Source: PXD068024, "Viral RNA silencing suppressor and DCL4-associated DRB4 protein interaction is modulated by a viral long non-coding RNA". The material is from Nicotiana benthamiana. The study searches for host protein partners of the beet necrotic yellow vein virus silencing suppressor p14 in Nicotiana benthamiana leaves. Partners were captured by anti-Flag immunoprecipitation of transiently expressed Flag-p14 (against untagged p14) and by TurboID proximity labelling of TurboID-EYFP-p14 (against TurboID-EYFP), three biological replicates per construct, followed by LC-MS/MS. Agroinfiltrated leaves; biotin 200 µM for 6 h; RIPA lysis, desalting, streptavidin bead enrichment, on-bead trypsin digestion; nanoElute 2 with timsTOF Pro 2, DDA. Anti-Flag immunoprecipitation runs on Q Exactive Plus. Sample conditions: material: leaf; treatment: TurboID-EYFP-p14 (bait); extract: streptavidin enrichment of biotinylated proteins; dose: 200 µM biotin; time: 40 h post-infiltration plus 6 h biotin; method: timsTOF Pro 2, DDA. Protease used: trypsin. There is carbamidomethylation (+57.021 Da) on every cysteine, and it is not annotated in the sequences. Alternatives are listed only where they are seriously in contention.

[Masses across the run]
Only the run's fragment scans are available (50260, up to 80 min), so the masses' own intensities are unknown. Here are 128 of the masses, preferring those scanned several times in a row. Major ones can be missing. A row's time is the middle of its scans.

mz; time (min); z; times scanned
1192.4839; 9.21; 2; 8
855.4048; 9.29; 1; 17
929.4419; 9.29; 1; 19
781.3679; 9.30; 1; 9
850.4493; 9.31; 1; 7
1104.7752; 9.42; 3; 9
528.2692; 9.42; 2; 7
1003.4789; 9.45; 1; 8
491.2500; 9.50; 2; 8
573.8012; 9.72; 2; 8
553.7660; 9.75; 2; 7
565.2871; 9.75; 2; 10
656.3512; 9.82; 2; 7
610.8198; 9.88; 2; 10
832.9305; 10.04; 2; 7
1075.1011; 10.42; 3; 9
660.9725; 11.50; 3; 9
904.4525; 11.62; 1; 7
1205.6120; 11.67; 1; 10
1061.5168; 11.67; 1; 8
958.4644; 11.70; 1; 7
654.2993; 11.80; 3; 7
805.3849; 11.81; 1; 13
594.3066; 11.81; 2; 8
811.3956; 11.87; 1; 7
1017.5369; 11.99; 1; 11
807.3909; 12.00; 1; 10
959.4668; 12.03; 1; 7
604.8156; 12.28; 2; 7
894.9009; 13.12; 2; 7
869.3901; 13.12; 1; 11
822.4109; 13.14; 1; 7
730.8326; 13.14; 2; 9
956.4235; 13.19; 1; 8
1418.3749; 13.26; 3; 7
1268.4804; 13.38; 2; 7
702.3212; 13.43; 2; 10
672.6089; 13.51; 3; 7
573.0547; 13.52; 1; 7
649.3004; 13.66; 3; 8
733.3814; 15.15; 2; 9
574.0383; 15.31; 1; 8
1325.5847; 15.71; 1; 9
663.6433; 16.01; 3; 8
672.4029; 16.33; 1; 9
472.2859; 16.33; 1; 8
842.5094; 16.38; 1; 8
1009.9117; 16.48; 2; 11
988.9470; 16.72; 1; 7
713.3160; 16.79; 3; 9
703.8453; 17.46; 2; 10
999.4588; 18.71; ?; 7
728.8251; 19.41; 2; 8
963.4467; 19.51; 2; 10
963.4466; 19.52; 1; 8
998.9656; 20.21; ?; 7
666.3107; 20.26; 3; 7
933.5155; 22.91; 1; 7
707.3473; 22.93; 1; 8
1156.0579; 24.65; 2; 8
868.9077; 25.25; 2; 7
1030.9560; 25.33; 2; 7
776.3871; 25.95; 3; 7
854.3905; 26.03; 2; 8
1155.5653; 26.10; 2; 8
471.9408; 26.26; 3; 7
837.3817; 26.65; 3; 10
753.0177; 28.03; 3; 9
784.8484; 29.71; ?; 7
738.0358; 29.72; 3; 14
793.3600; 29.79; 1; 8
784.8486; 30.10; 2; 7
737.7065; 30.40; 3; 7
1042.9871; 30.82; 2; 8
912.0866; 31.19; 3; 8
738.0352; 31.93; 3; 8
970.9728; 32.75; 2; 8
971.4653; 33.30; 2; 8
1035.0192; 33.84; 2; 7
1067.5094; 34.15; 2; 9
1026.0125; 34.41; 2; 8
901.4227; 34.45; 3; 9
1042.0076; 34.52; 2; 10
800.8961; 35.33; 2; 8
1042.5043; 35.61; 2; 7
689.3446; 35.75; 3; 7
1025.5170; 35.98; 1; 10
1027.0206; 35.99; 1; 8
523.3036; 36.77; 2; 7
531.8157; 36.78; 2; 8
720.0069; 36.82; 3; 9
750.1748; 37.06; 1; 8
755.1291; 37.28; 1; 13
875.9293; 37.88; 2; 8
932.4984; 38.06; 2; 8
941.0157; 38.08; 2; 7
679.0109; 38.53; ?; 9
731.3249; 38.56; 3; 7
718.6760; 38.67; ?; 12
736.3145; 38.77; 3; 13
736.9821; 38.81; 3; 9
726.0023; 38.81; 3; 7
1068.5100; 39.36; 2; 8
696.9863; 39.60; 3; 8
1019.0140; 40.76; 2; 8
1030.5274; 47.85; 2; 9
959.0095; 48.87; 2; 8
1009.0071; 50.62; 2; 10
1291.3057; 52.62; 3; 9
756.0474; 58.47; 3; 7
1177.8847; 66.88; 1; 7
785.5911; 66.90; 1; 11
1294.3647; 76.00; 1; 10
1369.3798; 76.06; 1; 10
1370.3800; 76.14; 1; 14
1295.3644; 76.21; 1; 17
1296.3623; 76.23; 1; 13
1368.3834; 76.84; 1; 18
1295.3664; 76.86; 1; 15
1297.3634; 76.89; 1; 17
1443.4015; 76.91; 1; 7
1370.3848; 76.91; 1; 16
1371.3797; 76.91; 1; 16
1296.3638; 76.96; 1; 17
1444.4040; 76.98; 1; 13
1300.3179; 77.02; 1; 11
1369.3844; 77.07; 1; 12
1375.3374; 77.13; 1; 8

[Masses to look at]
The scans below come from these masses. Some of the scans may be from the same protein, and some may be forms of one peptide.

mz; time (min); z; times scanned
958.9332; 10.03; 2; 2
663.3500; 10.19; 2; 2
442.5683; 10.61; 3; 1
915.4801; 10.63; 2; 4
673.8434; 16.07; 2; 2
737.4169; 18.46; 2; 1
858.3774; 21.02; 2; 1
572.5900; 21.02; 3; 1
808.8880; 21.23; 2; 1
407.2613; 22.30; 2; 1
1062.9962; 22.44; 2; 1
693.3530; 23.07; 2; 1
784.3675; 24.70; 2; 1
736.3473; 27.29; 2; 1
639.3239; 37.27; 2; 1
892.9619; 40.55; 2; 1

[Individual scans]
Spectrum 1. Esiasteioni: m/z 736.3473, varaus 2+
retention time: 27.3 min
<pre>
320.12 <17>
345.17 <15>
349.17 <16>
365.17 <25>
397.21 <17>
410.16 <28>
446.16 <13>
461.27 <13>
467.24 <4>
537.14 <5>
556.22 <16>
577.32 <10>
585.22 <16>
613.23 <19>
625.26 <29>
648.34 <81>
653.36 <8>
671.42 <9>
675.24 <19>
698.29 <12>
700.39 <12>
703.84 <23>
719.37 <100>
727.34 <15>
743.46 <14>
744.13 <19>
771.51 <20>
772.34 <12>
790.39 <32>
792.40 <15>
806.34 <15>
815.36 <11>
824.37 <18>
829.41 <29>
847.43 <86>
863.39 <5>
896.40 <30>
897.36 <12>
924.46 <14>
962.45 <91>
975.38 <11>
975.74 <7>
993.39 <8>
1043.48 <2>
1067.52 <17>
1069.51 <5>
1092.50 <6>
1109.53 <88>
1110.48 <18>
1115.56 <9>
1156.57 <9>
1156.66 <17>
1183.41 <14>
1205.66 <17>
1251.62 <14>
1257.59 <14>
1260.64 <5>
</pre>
Interpreted peaks:
m/z 625.26: b5
m/z 648.34: y6
m/z 719.37: y7
m/z 727.34: p-H2O++
m/z 790.39: y8
m/z 806.34: b8-H2O
m/z 824.37: b8
m/z 829.41: y9-H2O
m/z 847.43: y9
m/z 962.45: y10
m/z 993.39: b10-NH3
m/z 1092.50: y11-NH3
m/z 1109.53: y11
Ranked matches: {"NTFFDGAAGELSSR": "probable"}
Source protein: Triphosphate tunel metalloenzyme 3-like (LOC104241962, A0A1U7Y7L3, Nicotiana sylvestris)

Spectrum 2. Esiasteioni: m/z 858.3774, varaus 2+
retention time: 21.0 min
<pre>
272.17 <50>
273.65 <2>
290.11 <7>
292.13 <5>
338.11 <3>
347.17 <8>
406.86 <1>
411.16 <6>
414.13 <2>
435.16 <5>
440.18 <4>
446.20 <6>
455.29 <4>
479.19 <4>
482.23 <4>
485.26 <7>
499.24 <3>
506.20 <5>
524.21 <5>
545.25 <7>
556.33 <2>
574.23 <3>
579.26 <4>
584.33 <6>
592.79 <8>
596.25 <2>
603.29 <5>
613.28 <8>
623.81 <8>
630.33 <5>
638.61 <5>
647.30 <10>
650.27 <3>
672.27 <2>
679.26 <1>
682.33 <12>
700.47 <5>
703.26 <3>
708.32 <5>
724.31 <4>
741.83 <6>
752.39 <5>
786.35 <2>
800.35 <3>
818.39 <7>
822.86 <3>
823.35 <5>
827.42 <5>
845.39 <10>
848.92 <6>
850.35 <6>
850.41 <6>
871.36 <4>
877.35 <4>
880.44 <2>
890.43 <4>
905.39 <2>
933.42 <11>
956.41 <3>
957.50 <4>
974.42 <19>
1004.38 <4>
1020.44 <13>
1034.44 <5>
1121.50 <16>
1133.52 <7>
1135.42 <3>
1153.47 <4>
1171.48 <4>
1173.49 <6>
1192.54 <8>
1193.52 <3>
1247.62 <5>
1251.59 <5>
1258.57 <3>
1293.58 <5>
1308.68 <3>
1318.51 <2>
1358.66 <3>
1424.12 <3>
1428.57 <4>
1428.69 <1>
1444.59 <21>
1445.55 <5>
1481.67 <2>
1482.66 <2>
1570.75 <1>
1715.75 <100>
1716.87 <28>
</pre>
Interpreted peaks:
m/z 272.17: y2
m/z 292.13: b3
m/z 411.16: internal-HGTD
m/z 440.18: internal-FEY
m/z 506.20: b5-H2O
m/z 524.21: b5
m/z 647.30: y11++
m/z 682.33: y6
m/z 724.31: b7-H2O
m/z 822.86: y14++
m/z 845.39: y7
m/z 871.36: b8
m/z 956.41: y8-H2O
m/z 974.42: y8
m/z 1034.44: b9
m/z 1121.50: y9
m/z 1153.47: b10-H2O
m/z 1171.48: b10
m/z 1192.54: y10
m/z 1293.58: y11
m/z 1444.59: b13
m/z 1481.67: y13
m/z 1482.66: y13 M+1
m/z 1715.75: p
Ranked matches: {"AYGMTAFEYHGTDPR": "confident"}
Source protein: Caffeic acid 3-O-methyltransferase (LOC104210365, A0A1U7UN20, Nicotiana sylvestris)

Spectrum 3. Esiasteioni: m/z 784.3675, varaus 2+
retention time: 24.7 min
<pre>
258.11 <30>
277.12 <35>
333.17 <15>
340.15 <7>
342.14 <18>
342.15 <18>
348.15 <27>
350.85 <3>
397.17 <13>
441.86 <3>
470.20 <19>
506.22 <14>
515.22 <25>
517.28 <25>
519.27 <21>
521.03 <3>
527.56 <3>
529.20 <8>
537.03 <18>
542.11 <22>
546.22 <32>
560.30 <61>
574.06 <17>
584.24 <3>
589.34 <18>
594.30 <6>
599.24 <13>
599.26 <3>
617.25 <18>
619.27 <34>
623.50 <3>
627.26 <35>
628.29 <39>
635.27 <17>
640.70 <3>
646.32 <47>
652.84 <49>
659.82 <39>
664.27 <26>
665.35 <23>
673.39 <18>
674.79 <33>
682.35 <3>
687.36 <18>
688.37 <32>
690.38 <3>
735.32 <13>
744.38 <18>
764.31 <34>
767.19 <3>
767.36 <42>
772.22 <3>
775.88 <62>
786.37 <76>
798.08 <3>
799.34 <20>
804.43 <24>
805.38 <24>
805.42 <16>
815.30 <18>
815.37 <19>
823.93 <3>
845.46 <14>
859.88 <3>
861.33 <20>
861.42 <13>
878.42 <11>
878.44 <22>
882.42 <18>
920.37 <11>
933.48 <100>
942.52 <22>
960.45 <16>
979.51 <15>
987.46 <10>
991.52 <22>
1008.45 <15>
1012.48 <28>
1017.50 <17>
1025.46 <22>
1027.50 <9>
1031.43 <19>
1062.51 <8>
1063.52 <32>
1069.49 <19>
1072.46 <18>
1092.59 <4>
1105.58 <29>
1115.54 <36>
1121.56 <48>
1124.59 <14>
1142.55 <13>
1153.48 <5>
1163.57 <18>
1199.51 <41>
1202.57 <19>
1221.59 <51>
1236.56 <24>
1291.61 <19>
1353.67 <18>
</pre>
Interpreted peaks:
m/z 333.17: y3
m/z 348.15: b3
m/z 506.22: b5
m/z 560.30: y5
m/z 617.25: b6-H2O
m/z 635.27: b6
m/z 646.32: y12++
m/z 673.39: y6
m/z 764.31: b7
m/z 804.43: y7
m/z 933.48: y8
m/z 1008.45: b9
m/z 1062.51: y9
m/z 1163.57: y10
m/z 1202.57: y11-H2O
m/z 1291.61: y12
Ranked matches: {"EFAGTEEMIQVGEK": "confident"}
Source protein: Leucine aminopeptidase (LOC104224450, A0A1U7WIC3, Nicotiana sylvestris)

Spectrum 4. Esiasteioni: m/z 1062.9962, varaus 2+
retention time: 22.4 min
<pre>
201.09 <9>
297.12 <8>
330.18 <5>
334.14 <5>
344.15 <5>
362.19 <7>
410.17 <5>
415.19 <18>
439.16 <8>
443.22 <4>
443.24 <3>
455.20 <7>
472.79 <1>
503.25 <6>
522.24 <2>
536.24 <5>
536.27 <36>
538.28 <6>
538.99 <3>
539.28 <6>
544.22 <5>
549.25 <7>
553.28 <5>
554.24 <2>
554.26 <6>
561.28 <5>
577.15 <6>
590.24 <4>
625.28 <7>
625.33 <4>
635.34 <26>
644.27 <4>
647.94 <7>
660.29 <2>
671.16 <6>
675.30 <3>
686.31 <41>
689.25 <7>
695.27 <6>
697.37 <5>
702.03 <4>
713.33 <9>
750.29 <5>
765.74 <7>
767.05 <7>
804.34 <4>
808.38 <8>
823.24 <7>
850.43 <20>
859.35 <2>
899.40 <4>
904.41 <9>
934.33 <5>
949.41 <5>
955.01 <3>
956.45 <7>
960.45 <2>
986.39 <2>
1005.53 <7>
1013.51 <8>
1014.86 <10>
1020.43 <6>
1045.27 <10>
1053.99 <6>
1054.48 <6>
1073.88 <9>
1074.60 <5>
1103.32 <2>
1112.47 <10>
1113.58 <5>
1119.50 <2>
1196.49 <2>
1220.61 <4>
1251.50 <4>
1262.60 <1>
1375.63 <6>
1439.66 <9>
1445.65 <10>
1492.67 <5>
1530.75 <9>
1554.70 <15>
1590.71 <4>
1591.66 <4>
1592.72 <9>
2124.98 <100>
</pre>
Interpreted peaks:
m/z 344.15: b3
m/z 415.19: b4
m/z 536.27: y4
m/z 553.28: b6-H2O
m/z 554.26: b6-NH3
m/z 590.24: internal-PDDVY
m/z 635.34: y5
m/z 686.31: b7
m/z 850.43: y7
m/z 1013.51: y8
m/z 1053.99: p-H2O++
m/z 1054.48: p-NH3++
m/z 1112.47: b11
m/z 1439.66: y12
m/z 1554.70: y13
Ranked matches: {"TNQAGVDPDDVYSQVPYEK": "probable"}
Source protein: Leucine aminopeptidase (LOC104224450, A0A1U7WIC3, Nicotiana sylvestris)

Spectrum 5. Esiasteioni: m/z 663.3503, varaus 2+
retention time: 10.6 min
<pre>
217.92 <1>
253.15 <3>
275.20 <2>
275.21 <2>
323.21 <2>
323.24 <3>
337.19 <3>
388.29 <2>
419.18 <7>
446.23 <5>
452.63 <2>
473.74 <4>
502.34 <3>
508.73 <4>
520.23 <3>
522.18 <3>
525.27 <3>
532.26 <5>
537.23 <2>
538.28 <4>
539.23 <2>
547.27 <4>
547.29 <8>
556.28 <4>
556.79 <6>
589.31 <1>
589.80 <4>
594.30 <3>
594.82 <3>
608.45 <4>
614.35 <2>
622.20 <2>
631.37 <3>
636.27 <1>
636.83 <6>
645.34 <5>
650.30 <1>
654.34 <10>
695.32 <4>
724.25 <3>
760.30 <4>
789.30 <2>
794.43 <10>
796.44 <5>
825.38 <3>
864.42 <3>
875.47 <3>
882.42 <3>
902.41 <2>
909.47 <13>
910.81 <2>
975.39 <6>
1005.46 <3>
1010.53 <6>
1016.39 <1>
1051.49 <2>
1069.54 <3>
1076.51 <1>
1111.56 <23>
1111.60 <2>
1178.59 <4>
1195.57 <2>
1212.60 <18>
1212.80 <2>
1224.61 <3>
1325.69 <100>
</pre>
Interpreted peaks:
m/z 275.21: y2
m/z 388.29: y3
m/z 446.23: y7-H2O++
m/z 502.34: y4
m/z 532.26: b5
m/z 547.27: y9-H2O++
m/z 556.28: y9++
m/z 614.35: y5-NH3
m/z 631.37: y5
m/z 654.34: p-H2O++
m/z 695.32: b6
m/z 794.43: y6
m/z 909.47: y7
m/z 1010.53: y8
m/z 1051.49: b9
m/z 1111.56: y9
m/z 1195.57: y10-NH3
m/z 1212.60: y10
m/z 1325.69: p
Ranked matches: {"ITTTDYENLKK": "confident"}
Source protein: Secoisolariciresinol dehydrogenase-like (LOC104215400, A0A1U7V5P3, Nicotiana sylvestris)

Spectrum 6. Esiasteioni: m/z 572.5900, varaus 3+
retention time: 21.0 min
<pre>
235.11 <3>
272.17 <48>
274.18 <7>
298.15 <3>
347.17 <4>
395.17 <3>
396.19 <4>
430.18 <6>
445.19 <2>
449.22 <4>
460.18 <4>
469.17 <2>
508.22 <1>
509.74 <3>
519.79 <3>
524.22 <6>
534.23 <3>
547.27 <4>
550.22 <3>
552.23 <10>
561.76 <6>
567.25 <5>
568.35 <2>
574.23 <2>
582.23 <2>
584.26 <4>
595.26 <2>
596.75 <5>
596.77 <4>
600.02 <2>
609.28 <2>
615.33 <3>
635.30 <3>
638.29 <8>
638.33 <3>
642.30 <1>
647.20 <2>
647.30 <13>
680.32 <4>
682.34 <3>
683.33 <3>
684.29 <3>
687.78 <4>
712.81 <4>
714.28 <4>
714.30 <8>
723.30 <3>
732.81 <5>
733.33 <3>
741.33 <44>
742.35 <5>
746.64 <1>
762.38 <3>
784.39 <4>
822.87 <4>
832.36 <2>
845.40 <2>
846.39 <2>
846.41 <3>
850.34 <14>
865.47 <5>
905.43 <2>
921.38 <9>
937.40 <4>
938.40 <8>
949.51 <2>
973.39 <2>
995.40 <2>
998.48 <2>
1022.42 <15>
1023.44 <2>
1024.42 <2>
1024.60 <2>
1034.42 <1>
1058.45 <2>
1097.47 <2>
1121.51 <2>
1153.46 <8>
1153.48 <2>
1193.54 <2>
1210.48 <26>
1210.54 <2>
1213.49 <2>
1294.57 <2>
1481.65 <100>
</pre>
The same neutral mass as scan 2, at another charge and at about the same time. Shared peaks include scan 2's b9, y2, y6, y7, y9, y11++, y13 and y14++.
Interpreted peaks:
m/z 235.11: b2
m/z 272.17: y2
m/z 524.22: b5
m/z 595.26: b6
m/z 596.77: y10++
m/z 638.29: y11-H2O++
m/z 647.30: y11++
m/z 682.34: y6
m/z 712.81: y12++
m/z 732.81: y13-NH3++
m/z 741.33: y13++
m/z 822.87: y14++
m/z 845.40: y7
m/z 1034.42: b9
m/z 1121.51: y9
m/z 1153.48: b10-H2O
m/z 1210.48: b11-H2O
m/z 1481.65: y13
Ranked matches: {"AYGMTAFEYHGTDPR": "confident"}
Source protein: Caffeic acid 3-O-methyltransferase (LOC104210365, A0A1U7UN20, Nicotiana sylvestris)

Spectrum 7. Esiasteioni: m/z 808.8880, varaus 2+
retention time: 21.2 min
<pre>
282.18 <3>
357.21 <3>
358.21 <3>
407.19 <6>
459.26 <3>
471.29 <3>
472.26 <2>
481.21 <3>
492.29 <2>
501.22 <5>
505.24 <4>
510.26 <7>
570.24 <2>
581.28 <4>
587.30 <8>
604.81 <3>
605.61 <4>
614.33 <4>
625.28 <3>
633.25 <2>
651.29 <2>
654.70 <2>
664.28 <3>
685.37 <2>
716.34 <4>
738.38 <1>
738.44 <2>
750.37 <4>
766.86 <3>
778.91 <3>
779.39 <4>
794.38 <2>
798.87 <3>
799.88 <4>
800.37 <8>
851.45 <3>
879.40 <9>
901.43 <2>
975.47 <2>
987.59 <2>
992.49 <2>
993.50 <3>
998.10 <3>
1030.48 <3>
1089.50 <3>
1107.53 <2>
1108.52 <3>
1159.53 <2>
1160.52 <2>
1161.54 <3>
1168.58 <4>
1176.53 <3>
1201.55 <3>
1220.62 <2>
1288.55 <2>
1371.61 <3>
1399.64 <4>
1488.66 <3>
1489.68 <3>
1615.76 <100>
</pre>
Interpreted peaks:
m/z 501.22: internal-LEEE
m/z 510.26: y4
m/z 587.30: b5
m/z 625.28: y5
m/z 716.34: b6
m/z 738.38: y6
m/z 799.88: p-H2O++
m/z 800.37: p-NH3++
m/z 879.40: b7
m/z 901.43: y7
m/z 975.47: b8-NH3
m/z 992.49: b8
m/z 1030.48: y8
m/z 1089.50: b9-H2O
m/z 1107.53: b9
m/z 1159.53: y9
m/z 1160.52: y9 M+1
m/z 1288.55: y10
m/z 1399.64: b11
m/z 1488.66: y12
Ranked matches: {"KSLEEEYLDYEAK": "confident"}
Source protein: Uncharacterized protein LOC104226362 (LOC104226362, A0A1U7W9G3, Nicotiana sylvestris)

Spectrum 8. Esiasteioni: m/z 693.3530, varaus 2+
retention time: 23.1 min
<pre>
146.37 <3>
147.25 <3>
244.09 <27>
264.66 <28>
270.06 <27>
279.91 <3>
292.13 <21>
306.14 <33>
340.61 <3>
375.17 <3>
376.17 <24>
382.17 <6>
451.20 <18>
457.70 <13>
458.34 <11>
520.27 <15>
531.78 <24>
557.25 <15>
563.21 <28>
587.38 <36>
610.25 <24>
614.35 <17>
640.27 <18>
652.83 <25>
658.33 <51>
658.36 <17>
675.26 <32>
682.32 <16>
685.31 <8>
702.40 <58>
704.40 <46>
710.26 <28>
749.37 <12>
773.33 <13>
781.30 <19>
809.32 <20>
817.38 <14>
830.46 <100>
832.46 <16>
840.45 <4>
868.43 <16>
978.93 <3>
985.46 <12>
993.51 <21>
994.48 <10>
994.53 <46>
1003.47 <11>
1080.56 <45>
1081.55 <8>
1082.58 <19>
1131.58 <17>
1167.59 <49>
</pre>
Interpreted peaks:
m/z 375.17: b4-H2O
m/z 458.34: y4
m/z 531.78: y9-H2O++
m/z 587.38: y5
m/z 702.40: y6
m/z 781.30: b7-H2O
m/z 830.46: y7
m/z 993.51: y8
m/z 1080.56: y9
m/z 1167.59: y10
Ranked matches: {"AFSSYQDEVLVK": "confident"}
Source protein: Uncharacterized protein LOC104226362 (LOC104226362, A0A1U7W9G3, Nicotiana sylvestris)

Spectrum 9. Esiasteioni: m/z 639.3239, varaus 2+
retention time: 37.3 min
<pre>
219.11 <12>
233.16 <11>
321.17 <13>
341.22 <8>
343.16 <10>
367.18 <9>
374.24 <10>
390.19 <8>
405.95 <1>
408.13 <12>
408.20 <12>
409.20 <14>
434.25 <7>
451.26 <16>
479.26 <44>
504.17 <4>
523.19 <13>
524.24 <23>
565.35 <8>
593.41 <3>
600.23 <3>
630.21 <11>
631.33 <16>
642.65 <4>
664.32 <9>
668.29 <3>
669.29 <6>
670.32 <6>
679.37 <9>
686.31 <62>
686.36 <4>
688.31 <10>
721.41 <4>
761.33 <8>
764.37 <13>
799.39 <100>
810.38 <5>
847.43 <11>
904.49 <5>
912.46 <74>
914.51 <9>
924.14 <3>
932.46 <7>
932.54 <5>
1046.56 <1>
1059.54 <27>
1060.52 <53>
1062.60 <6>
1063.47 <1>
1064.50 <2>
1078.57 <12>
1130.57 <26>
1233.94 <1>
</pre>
Interpreted peaks:
m/z 321.17: y3
m/z 374.24: internal-FIL
m/z 390.19: y4-H2O
m/z 408.20: y4
m/z 479.26: b4
m/z 668.29: y6-H2O
m/z 686.31: y6
m/z 799.39: y7
m/z 912.46: y8
m/z 1059.54: y9
m/z 1130.57: y10
Ranked matches: {"FAFILYDSSSK": "confident"}
Source protein: Stem-specific protein TSJT1-like (LOC104235298, A0A1U7X8Z7, Nicotiana sylvestris)

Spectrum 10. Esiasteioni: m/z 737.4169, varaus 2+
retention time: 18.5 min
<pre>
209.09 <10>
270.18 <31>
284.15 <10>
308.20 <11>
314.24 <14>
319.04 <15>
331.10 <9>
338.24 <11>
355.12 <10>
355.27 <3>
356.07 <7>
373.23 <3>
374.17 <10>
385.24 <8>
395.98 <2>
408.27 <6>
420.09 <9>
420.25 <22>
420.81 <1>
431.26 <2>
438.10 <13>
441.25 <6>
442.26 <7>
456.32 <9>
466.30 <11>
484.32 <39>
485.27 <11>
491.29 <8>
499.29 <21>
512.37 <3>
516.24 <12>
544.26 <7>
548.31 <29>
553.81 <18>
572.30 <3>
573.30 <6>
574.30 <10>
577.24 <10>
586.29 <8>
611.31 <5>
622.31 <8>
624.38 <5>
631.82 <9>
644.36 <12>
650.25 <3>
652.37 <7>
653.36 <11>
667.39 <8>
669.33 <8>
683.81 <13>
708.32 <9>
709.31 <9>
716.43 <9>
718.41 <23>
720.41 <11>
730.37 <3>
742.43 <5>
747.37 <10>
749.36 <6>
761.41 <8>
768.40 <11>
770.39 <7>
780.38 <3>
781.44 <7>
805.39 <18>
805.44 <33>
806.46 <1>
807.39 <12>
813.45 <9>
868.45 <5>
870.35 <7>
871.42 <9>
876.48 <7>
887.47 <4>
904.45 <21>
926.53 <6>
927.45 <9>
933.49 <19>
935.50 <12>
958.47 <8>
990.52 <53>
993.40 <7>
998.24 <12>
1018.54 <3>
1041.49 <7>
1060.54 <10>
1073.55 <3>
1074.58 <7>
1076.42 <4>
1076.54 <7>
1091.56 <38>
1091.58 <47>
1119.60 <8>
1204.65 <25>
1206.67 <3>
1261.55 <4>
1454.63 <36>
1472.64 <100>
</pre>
Interpreted peaks:
m/z 270.18: b3
m/z 420.25: y4
m/z 456.32: a5
m/z 466.30: b5-H2O
m/z 484.32: b5
m/z 491.29: y5
m/z 548.31: y6
m/z 644.36: y7-NH3
m/z 652.37: y15++
m/z 718.41: y8
m/z 805.44: y9
m/z 813.45: b10
m/z 876.48: y10
m/z 926.53: b11
m/z 933.49: y11
m/z 990.52: y12
m/z 1073.55: y13-H2O
m/z 1091.56: y13
m/z 1204.65: y14
Ranked matches: {"VAVITGGASGIGATTAK": "confident"}
Source protein: Secoisolariciresinol dehydrogenase-like (LOC104215400, A0A1U7V5P3, Nicotiana sylvestris)

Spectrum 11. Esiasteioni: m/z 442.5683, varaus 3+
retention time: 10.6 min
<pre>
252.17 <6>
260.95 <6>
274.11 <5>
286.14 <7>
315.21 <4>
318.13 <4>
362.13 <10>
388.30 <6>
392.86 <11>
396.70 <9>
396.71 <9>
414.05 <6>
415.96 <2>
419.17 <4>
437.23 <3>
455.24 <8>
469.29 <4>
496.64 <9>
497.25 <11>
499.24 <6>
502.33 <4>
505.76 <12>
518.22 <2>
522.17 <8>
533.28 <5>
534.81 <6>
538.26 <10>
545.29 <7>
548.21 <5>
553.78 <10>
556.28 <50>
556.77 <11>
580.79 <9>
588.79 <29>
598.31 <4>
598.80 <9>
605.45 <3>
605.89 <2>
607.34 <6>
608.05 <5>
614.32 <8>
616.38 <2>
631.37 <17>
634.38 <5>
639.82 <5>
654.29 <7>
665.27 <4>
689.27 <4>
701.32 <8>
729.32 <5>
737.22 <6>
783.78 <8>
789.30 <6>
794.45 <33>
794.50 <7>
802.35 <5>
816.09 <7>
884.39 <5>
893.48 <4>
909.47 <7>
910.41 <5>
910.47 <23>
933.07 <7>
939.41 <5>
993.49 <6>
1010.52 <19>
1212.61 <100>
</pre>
The same neutral mass as scan 5, at another charge and at about the same time. Recurring here: scan 5's y3, y4, y5, y6, y7, y8, y9++ and y10.
Interpreted peaks:
m/z 388.30: y3
m/z 419.17: internal-TTTD
m/z 455.24: y7++
m/z 497.25: y8-NH3++
m/z 502.33: y4
m/z 505.76: y8++
m/z 556.28: y9++
m/z 631.37: y5
m/z 794.45: y6
m/z 909.47: y7
m/z 993.49: y8-NH3
m/z 1010.52: y8
m/z 1212.61: y10
Ranked matches: {"ITTTDYENLKK": "confident"}
Source protein: Secoisolariciresinol dehydrogenase-like (LOC104215400, A0A1U7V5P3, Nicotiana sylvestris)

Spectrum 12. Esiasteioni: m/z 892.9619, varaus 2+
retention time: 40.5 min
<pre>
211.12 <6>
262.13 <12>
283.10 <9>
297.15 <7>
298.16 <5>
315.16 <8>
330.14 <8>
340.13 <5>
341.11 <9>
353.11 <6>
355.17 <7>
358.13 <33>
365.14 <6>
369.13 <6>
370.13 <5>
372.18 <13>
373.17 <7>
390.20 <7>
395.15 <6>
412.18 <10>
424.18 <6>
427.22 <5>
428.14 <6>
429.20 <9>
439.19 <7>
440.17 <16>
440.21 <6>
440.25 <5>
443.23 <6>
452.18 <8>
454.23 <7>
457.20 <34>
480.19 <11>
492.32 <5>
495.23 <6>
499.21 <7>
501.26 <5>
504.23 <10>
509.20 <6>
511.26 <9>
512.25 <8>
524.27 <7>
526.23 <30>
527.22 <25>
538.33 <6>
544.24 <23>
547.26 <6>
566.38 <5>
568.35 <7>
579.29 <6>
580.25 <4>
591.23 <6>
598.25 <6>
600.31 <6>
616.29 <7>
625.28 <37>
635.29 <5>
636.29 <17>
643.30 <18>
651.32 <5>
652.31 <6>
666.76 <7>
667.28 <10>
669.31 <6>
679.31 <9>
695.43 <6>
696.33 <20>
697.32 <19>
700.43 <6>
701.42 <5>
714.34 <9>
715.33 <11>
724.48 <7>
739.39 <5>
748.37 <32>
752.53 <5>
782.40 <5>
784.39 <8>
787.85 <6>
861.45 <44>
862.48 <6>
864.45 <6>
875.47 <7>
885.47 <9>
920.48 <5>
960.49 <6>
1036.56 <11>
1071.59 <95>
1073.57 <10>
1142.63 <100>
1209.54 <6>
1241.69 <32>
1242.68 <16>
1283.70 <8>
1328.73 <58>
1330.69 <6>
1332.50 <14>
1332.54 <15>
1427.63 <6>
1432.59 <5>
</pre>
Interpreted peaks:
m/z 283.10: b3-H2O
m/z 330.14: a4
m/z 340.13: b4-H2O
m/z 341.11: b4-NH3
m/z 358.13: b4
m/z 373.17: y3-NH3
m/z 390.20: y3
m/z 439.19: b5-H2O
m/z 440.17: b5-NH3
m/z 457.20: b5
m/z 526.23: b6-H2O
m/z 527.22: b6-NH3
m/z 544.24: b6
m/z 568.35: internal-PLLLM
m/z 643.30: b7
m/z 696.33: b8-H2O
m/z 697.32: b8-NH3
m/z 714.34: b8
m/z 748.37: y6
m/z 861.45: y7
m/z 1071.59: y9
m/z 1142.63: y10
m/z 1241.69: y11
m/z 1328.73: y12
Ranked matches: {"NADGVSVAPLLLMNQDK": "confident"}
Source protein: Caffeic acid 3-O-methyltransferase (LOC104210365, A0A1U7UN20, Nicotiana sylvestris)

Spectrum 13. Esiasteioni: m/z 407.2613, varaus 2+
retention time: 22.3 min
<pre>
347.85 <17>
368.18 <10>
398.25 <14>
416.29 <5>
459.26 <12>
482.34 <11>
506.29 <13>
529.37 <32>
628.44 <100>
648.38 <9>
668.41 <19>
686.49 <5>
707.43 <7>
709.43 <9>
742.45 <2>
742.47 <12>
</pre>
Interpreted peaks:
m/z 416.29: y4
m/z 529.37: y5
m/z 628.44: y6
m/z 742.47: y7
Ranked matches: {"ANVLGIVK": "confident"}
Source protein: 14 kDa proline-rich protein DC2.15-like (LOC104247008, A0A1U7YPS7, Nicotiana sylvestris)

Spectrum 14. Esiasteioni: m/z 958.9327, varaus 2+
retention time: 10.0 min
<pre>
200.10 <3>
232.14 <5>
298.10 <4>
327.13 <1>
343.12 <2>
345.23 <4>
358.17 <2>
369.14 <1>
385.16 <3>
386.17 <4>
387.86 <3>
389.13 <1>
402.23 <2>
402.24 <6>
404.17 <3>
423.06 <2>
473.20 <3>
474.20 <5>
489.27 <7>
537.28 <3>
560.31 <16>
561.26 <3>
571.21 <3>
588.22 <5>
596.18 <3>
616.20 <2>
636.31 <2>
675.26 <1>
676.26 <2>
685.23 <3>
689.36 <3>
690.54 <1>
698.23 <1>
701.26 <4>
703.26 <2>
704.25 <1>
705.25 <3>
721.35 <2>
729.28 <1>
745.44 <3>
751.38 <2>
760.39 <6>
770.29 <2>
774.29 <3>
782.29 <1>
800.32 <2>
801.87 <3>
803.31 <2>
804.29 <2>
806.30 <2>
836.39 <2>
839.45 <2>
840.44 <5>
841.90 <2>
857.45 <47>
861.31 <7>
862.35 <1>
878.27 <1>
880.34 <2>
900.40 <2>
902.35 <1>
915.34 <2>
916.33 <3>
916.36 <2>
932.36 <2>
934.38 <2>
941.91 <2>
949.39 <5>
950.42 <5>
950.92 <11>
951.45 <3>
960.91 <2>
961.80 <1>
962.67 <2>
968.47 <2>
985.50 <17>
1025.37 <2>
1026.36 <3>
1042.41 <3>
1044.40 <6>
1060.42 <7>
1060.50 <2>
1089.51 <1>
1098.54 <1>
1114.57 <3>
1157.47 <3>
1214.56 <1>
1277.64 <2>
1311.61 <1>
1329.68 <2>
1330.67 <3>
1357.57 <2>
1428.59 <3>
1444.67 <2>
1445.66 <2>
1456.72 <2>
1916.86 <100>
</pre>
Interpreted peaks: none made
Ranked matches: unassigned

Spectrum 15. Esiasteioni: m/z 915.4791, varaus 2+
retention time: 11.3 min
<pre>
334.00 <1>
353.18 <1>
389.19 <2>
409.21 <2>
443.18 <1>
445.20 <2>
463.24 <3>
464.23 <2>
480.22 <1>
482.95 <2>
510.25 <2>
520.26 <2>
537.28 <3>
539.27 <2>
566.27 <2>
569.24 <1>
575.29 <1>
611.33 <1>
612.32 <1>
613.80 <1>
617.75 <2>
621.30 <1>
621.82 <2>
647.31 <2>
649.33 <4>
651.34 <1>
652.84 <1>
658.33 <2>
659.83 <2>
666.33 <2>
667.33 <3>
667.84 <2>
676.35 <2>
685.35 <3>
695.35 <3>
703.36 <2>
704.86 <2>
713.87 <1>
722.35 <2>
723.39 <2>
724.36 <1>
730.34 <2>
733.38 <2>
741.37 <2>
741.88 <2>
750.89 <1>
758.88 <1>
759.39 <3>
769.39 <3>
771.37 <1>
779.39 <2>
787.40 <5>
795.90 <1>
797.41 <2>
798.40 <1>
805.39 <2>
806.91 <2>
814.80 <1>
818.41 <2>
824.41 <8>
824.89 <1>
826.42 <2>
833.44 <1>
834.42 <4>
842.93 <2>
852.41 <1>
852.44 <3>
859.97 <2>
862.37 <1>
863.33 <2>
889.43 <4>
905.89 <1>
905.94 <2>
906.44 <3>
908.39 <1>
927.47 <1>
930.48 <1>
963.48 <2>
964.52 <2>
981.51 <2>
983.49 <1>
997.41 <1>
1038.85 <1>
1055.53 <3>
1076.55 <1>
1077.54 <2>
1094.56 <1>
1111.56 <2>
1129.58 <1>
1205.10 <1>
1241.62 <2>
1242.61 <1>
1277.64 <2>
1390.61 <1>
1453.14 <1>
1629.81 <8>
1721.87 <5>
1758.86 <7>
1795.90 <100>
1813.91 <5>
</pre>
Interpreted peaks: none made
Ranked matches: unassigned

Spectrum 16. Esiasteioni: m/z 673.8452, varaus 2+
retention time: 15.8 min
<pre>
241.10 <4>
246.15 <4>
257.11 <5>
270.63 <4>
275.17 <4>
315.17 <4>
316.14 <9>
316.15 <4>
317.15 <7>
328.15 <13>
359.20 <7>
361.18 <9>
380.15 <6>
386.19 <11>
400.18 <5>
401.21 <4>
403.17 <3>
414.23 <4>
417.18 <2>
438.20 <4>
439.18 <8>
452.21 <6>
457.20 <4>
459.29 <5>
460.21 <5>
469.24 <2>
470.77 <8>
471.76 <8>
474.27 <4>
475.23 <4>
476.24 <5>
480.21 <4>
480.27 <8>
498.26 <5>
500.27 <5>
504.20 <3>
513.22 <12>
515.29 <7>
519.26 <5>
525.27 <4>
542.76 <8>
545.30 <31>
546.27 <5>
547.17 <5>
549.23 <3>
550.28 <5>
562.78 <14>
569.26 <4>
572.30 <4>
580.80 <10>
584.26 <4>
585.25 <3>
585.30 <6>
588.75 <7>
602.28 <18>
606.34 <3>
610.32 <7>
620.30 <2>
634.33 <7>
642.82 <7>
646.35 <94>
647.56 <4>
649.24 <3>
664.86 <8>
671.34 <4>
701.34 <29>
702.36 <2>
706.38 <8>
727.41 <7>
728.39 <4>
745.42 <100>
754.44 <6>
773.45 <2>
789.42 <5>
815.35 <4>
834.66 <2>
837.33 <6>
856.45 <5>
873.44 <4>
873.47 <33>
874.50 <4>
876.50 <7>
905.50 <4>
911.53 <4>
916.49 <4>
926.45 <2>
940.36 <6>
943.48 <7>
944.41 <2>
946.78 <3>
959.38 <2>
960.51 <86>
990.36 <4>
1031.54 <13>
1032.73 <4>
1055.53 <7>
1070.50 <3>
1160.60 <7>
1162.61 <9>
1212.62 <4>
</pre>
Interpreted peaks:
m/z 246.15: y2
m/z 315.17: y6-NH3++
m/z 316.15: b3
m/z 361.18: y3
m/z 471.76: y9-H2O++
m/z 474.27: y4
m/z 545.30: y5
m/z 580.80: y11++
m/z 584.26: b6-H2O
m/z 585.25: b6-NH3
m/z 602.28: b6
m/z 646.35: y6
m/z 701.34: b7
m/z 727.41: y7-H2O
m/z 728.39: y7-NH3
m/z 745.42: y7
m/z 856.45: y8-NH3
m/z 873.44: b9
m/z 873.47: y8
m/z 943.48: y9-NH3
m/z 960.51: y9
m/z 1031.54: y10
m/z 1160.60: y11
Ranked matches: {"SVEASQVTALDAR": "confident"}
Source protein: Leucine aminopeptidase (LOC104224450, A0A1U7WIC3, Nicotiana sylvestris)

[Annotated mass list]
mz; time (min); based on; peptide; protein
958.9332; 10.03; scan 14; unknown; -
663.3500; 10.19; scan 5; ITTTDYENLKK; Secoisolariciresinol dehydrogenase-like (A0A1U7V5P3)
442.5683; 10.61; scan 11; ITTTDYENLKK; Secoisolariciresinol dehydrogenase-like (A0A1U7V5P3)
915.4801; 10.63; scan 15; unknown; -
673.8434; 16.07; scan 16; SVEASQVTALDAR; Leucine aminopeptidase (A0A1U7WIC3)
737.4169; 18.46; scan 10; VAVITGGASGIGATTAK; Secoisolariciresinol dehydrogenase-like (A0A1U7V5P3)
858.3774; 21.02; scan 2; AYGMTAFEYHGTDPR; Caffeic acid 3-O-methyltransferase (A0A1U7UN20)
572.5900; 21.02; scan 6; AYGMTAFEYHGTDPR; Caffeic acid 3-O-methyltransferase (A0A1U7UN20)
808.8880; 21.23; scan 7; KSLEEEYLDYEAK; Uncharacterized protein LOC104226362 (A0A1U7W9G3)
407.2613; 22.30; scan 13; ANVLGIVK; 14 kDa proline-rich protein DC2.15-like (A0A1U7YPS7)
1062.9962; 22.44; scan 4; TNQAGVDPDDVYSQVPYEK; Leucine aminopeptidase (A0A1U7WIC3)
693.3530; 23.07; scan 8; AFSSYQDEVLVK; Uncharacterized protein LOC104226362 (A0A1U7W9G3)
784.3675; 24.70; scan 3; EFAGTEEMIQVGEK; Leucine aminopeptidase (A0A1U7WIC3)
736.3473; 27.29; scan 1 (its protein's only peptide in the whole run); NTFFDGAAGELSSR; Triphosphate tunel metalloenzyme 3-like (A0A1U7Y7L3) (rests on one peptide)
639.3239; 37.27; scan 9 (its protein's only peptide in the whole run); FAFILYDSSSK; Stem-specific protein TSJT1-like (A0A1U7X8Z7) (rests on one peptide)
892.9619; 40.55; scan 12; NADGVSVAPLLLMNQDK; Caffeic acid 3-O-methyltransferase (A0A1U7UN20)

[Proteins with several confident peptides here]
- Scans 2, 6 and 12: 2 peptides of Caffeic acid 3-O-methyltransferase (LOC104210365, A0A1U7UN20, Nicotiana sylvestris). These scans cover residues 118-134 and 157-171 of its 363 residues.
- Scans 3, 4 and 16: 3 peptides of Leucine aminopeptidase (LOC104224450, A0A1U7WIC3, Nicotiana sylvestris). These scans cover residues 241-254, 375-393 and 508-520 of its 611 residues.
- Scans 5, 10 and 11: 2 peptides of Secoisolariciresinol dehydrogenase-like (LOC104215400, A0A1U7V5P3, Nicotiana sylvestris). These scans cover residues 19-35 and 110-120 of its 280 residues.
- Scans 7 and 8: 2 peptides of Uncharacterized protein LOC104226362 (LOC104226362, A0A1U7W9G3, Nicotiana sylvestris). These scans cover residues 192-203 and 511-523 of its 550 residues.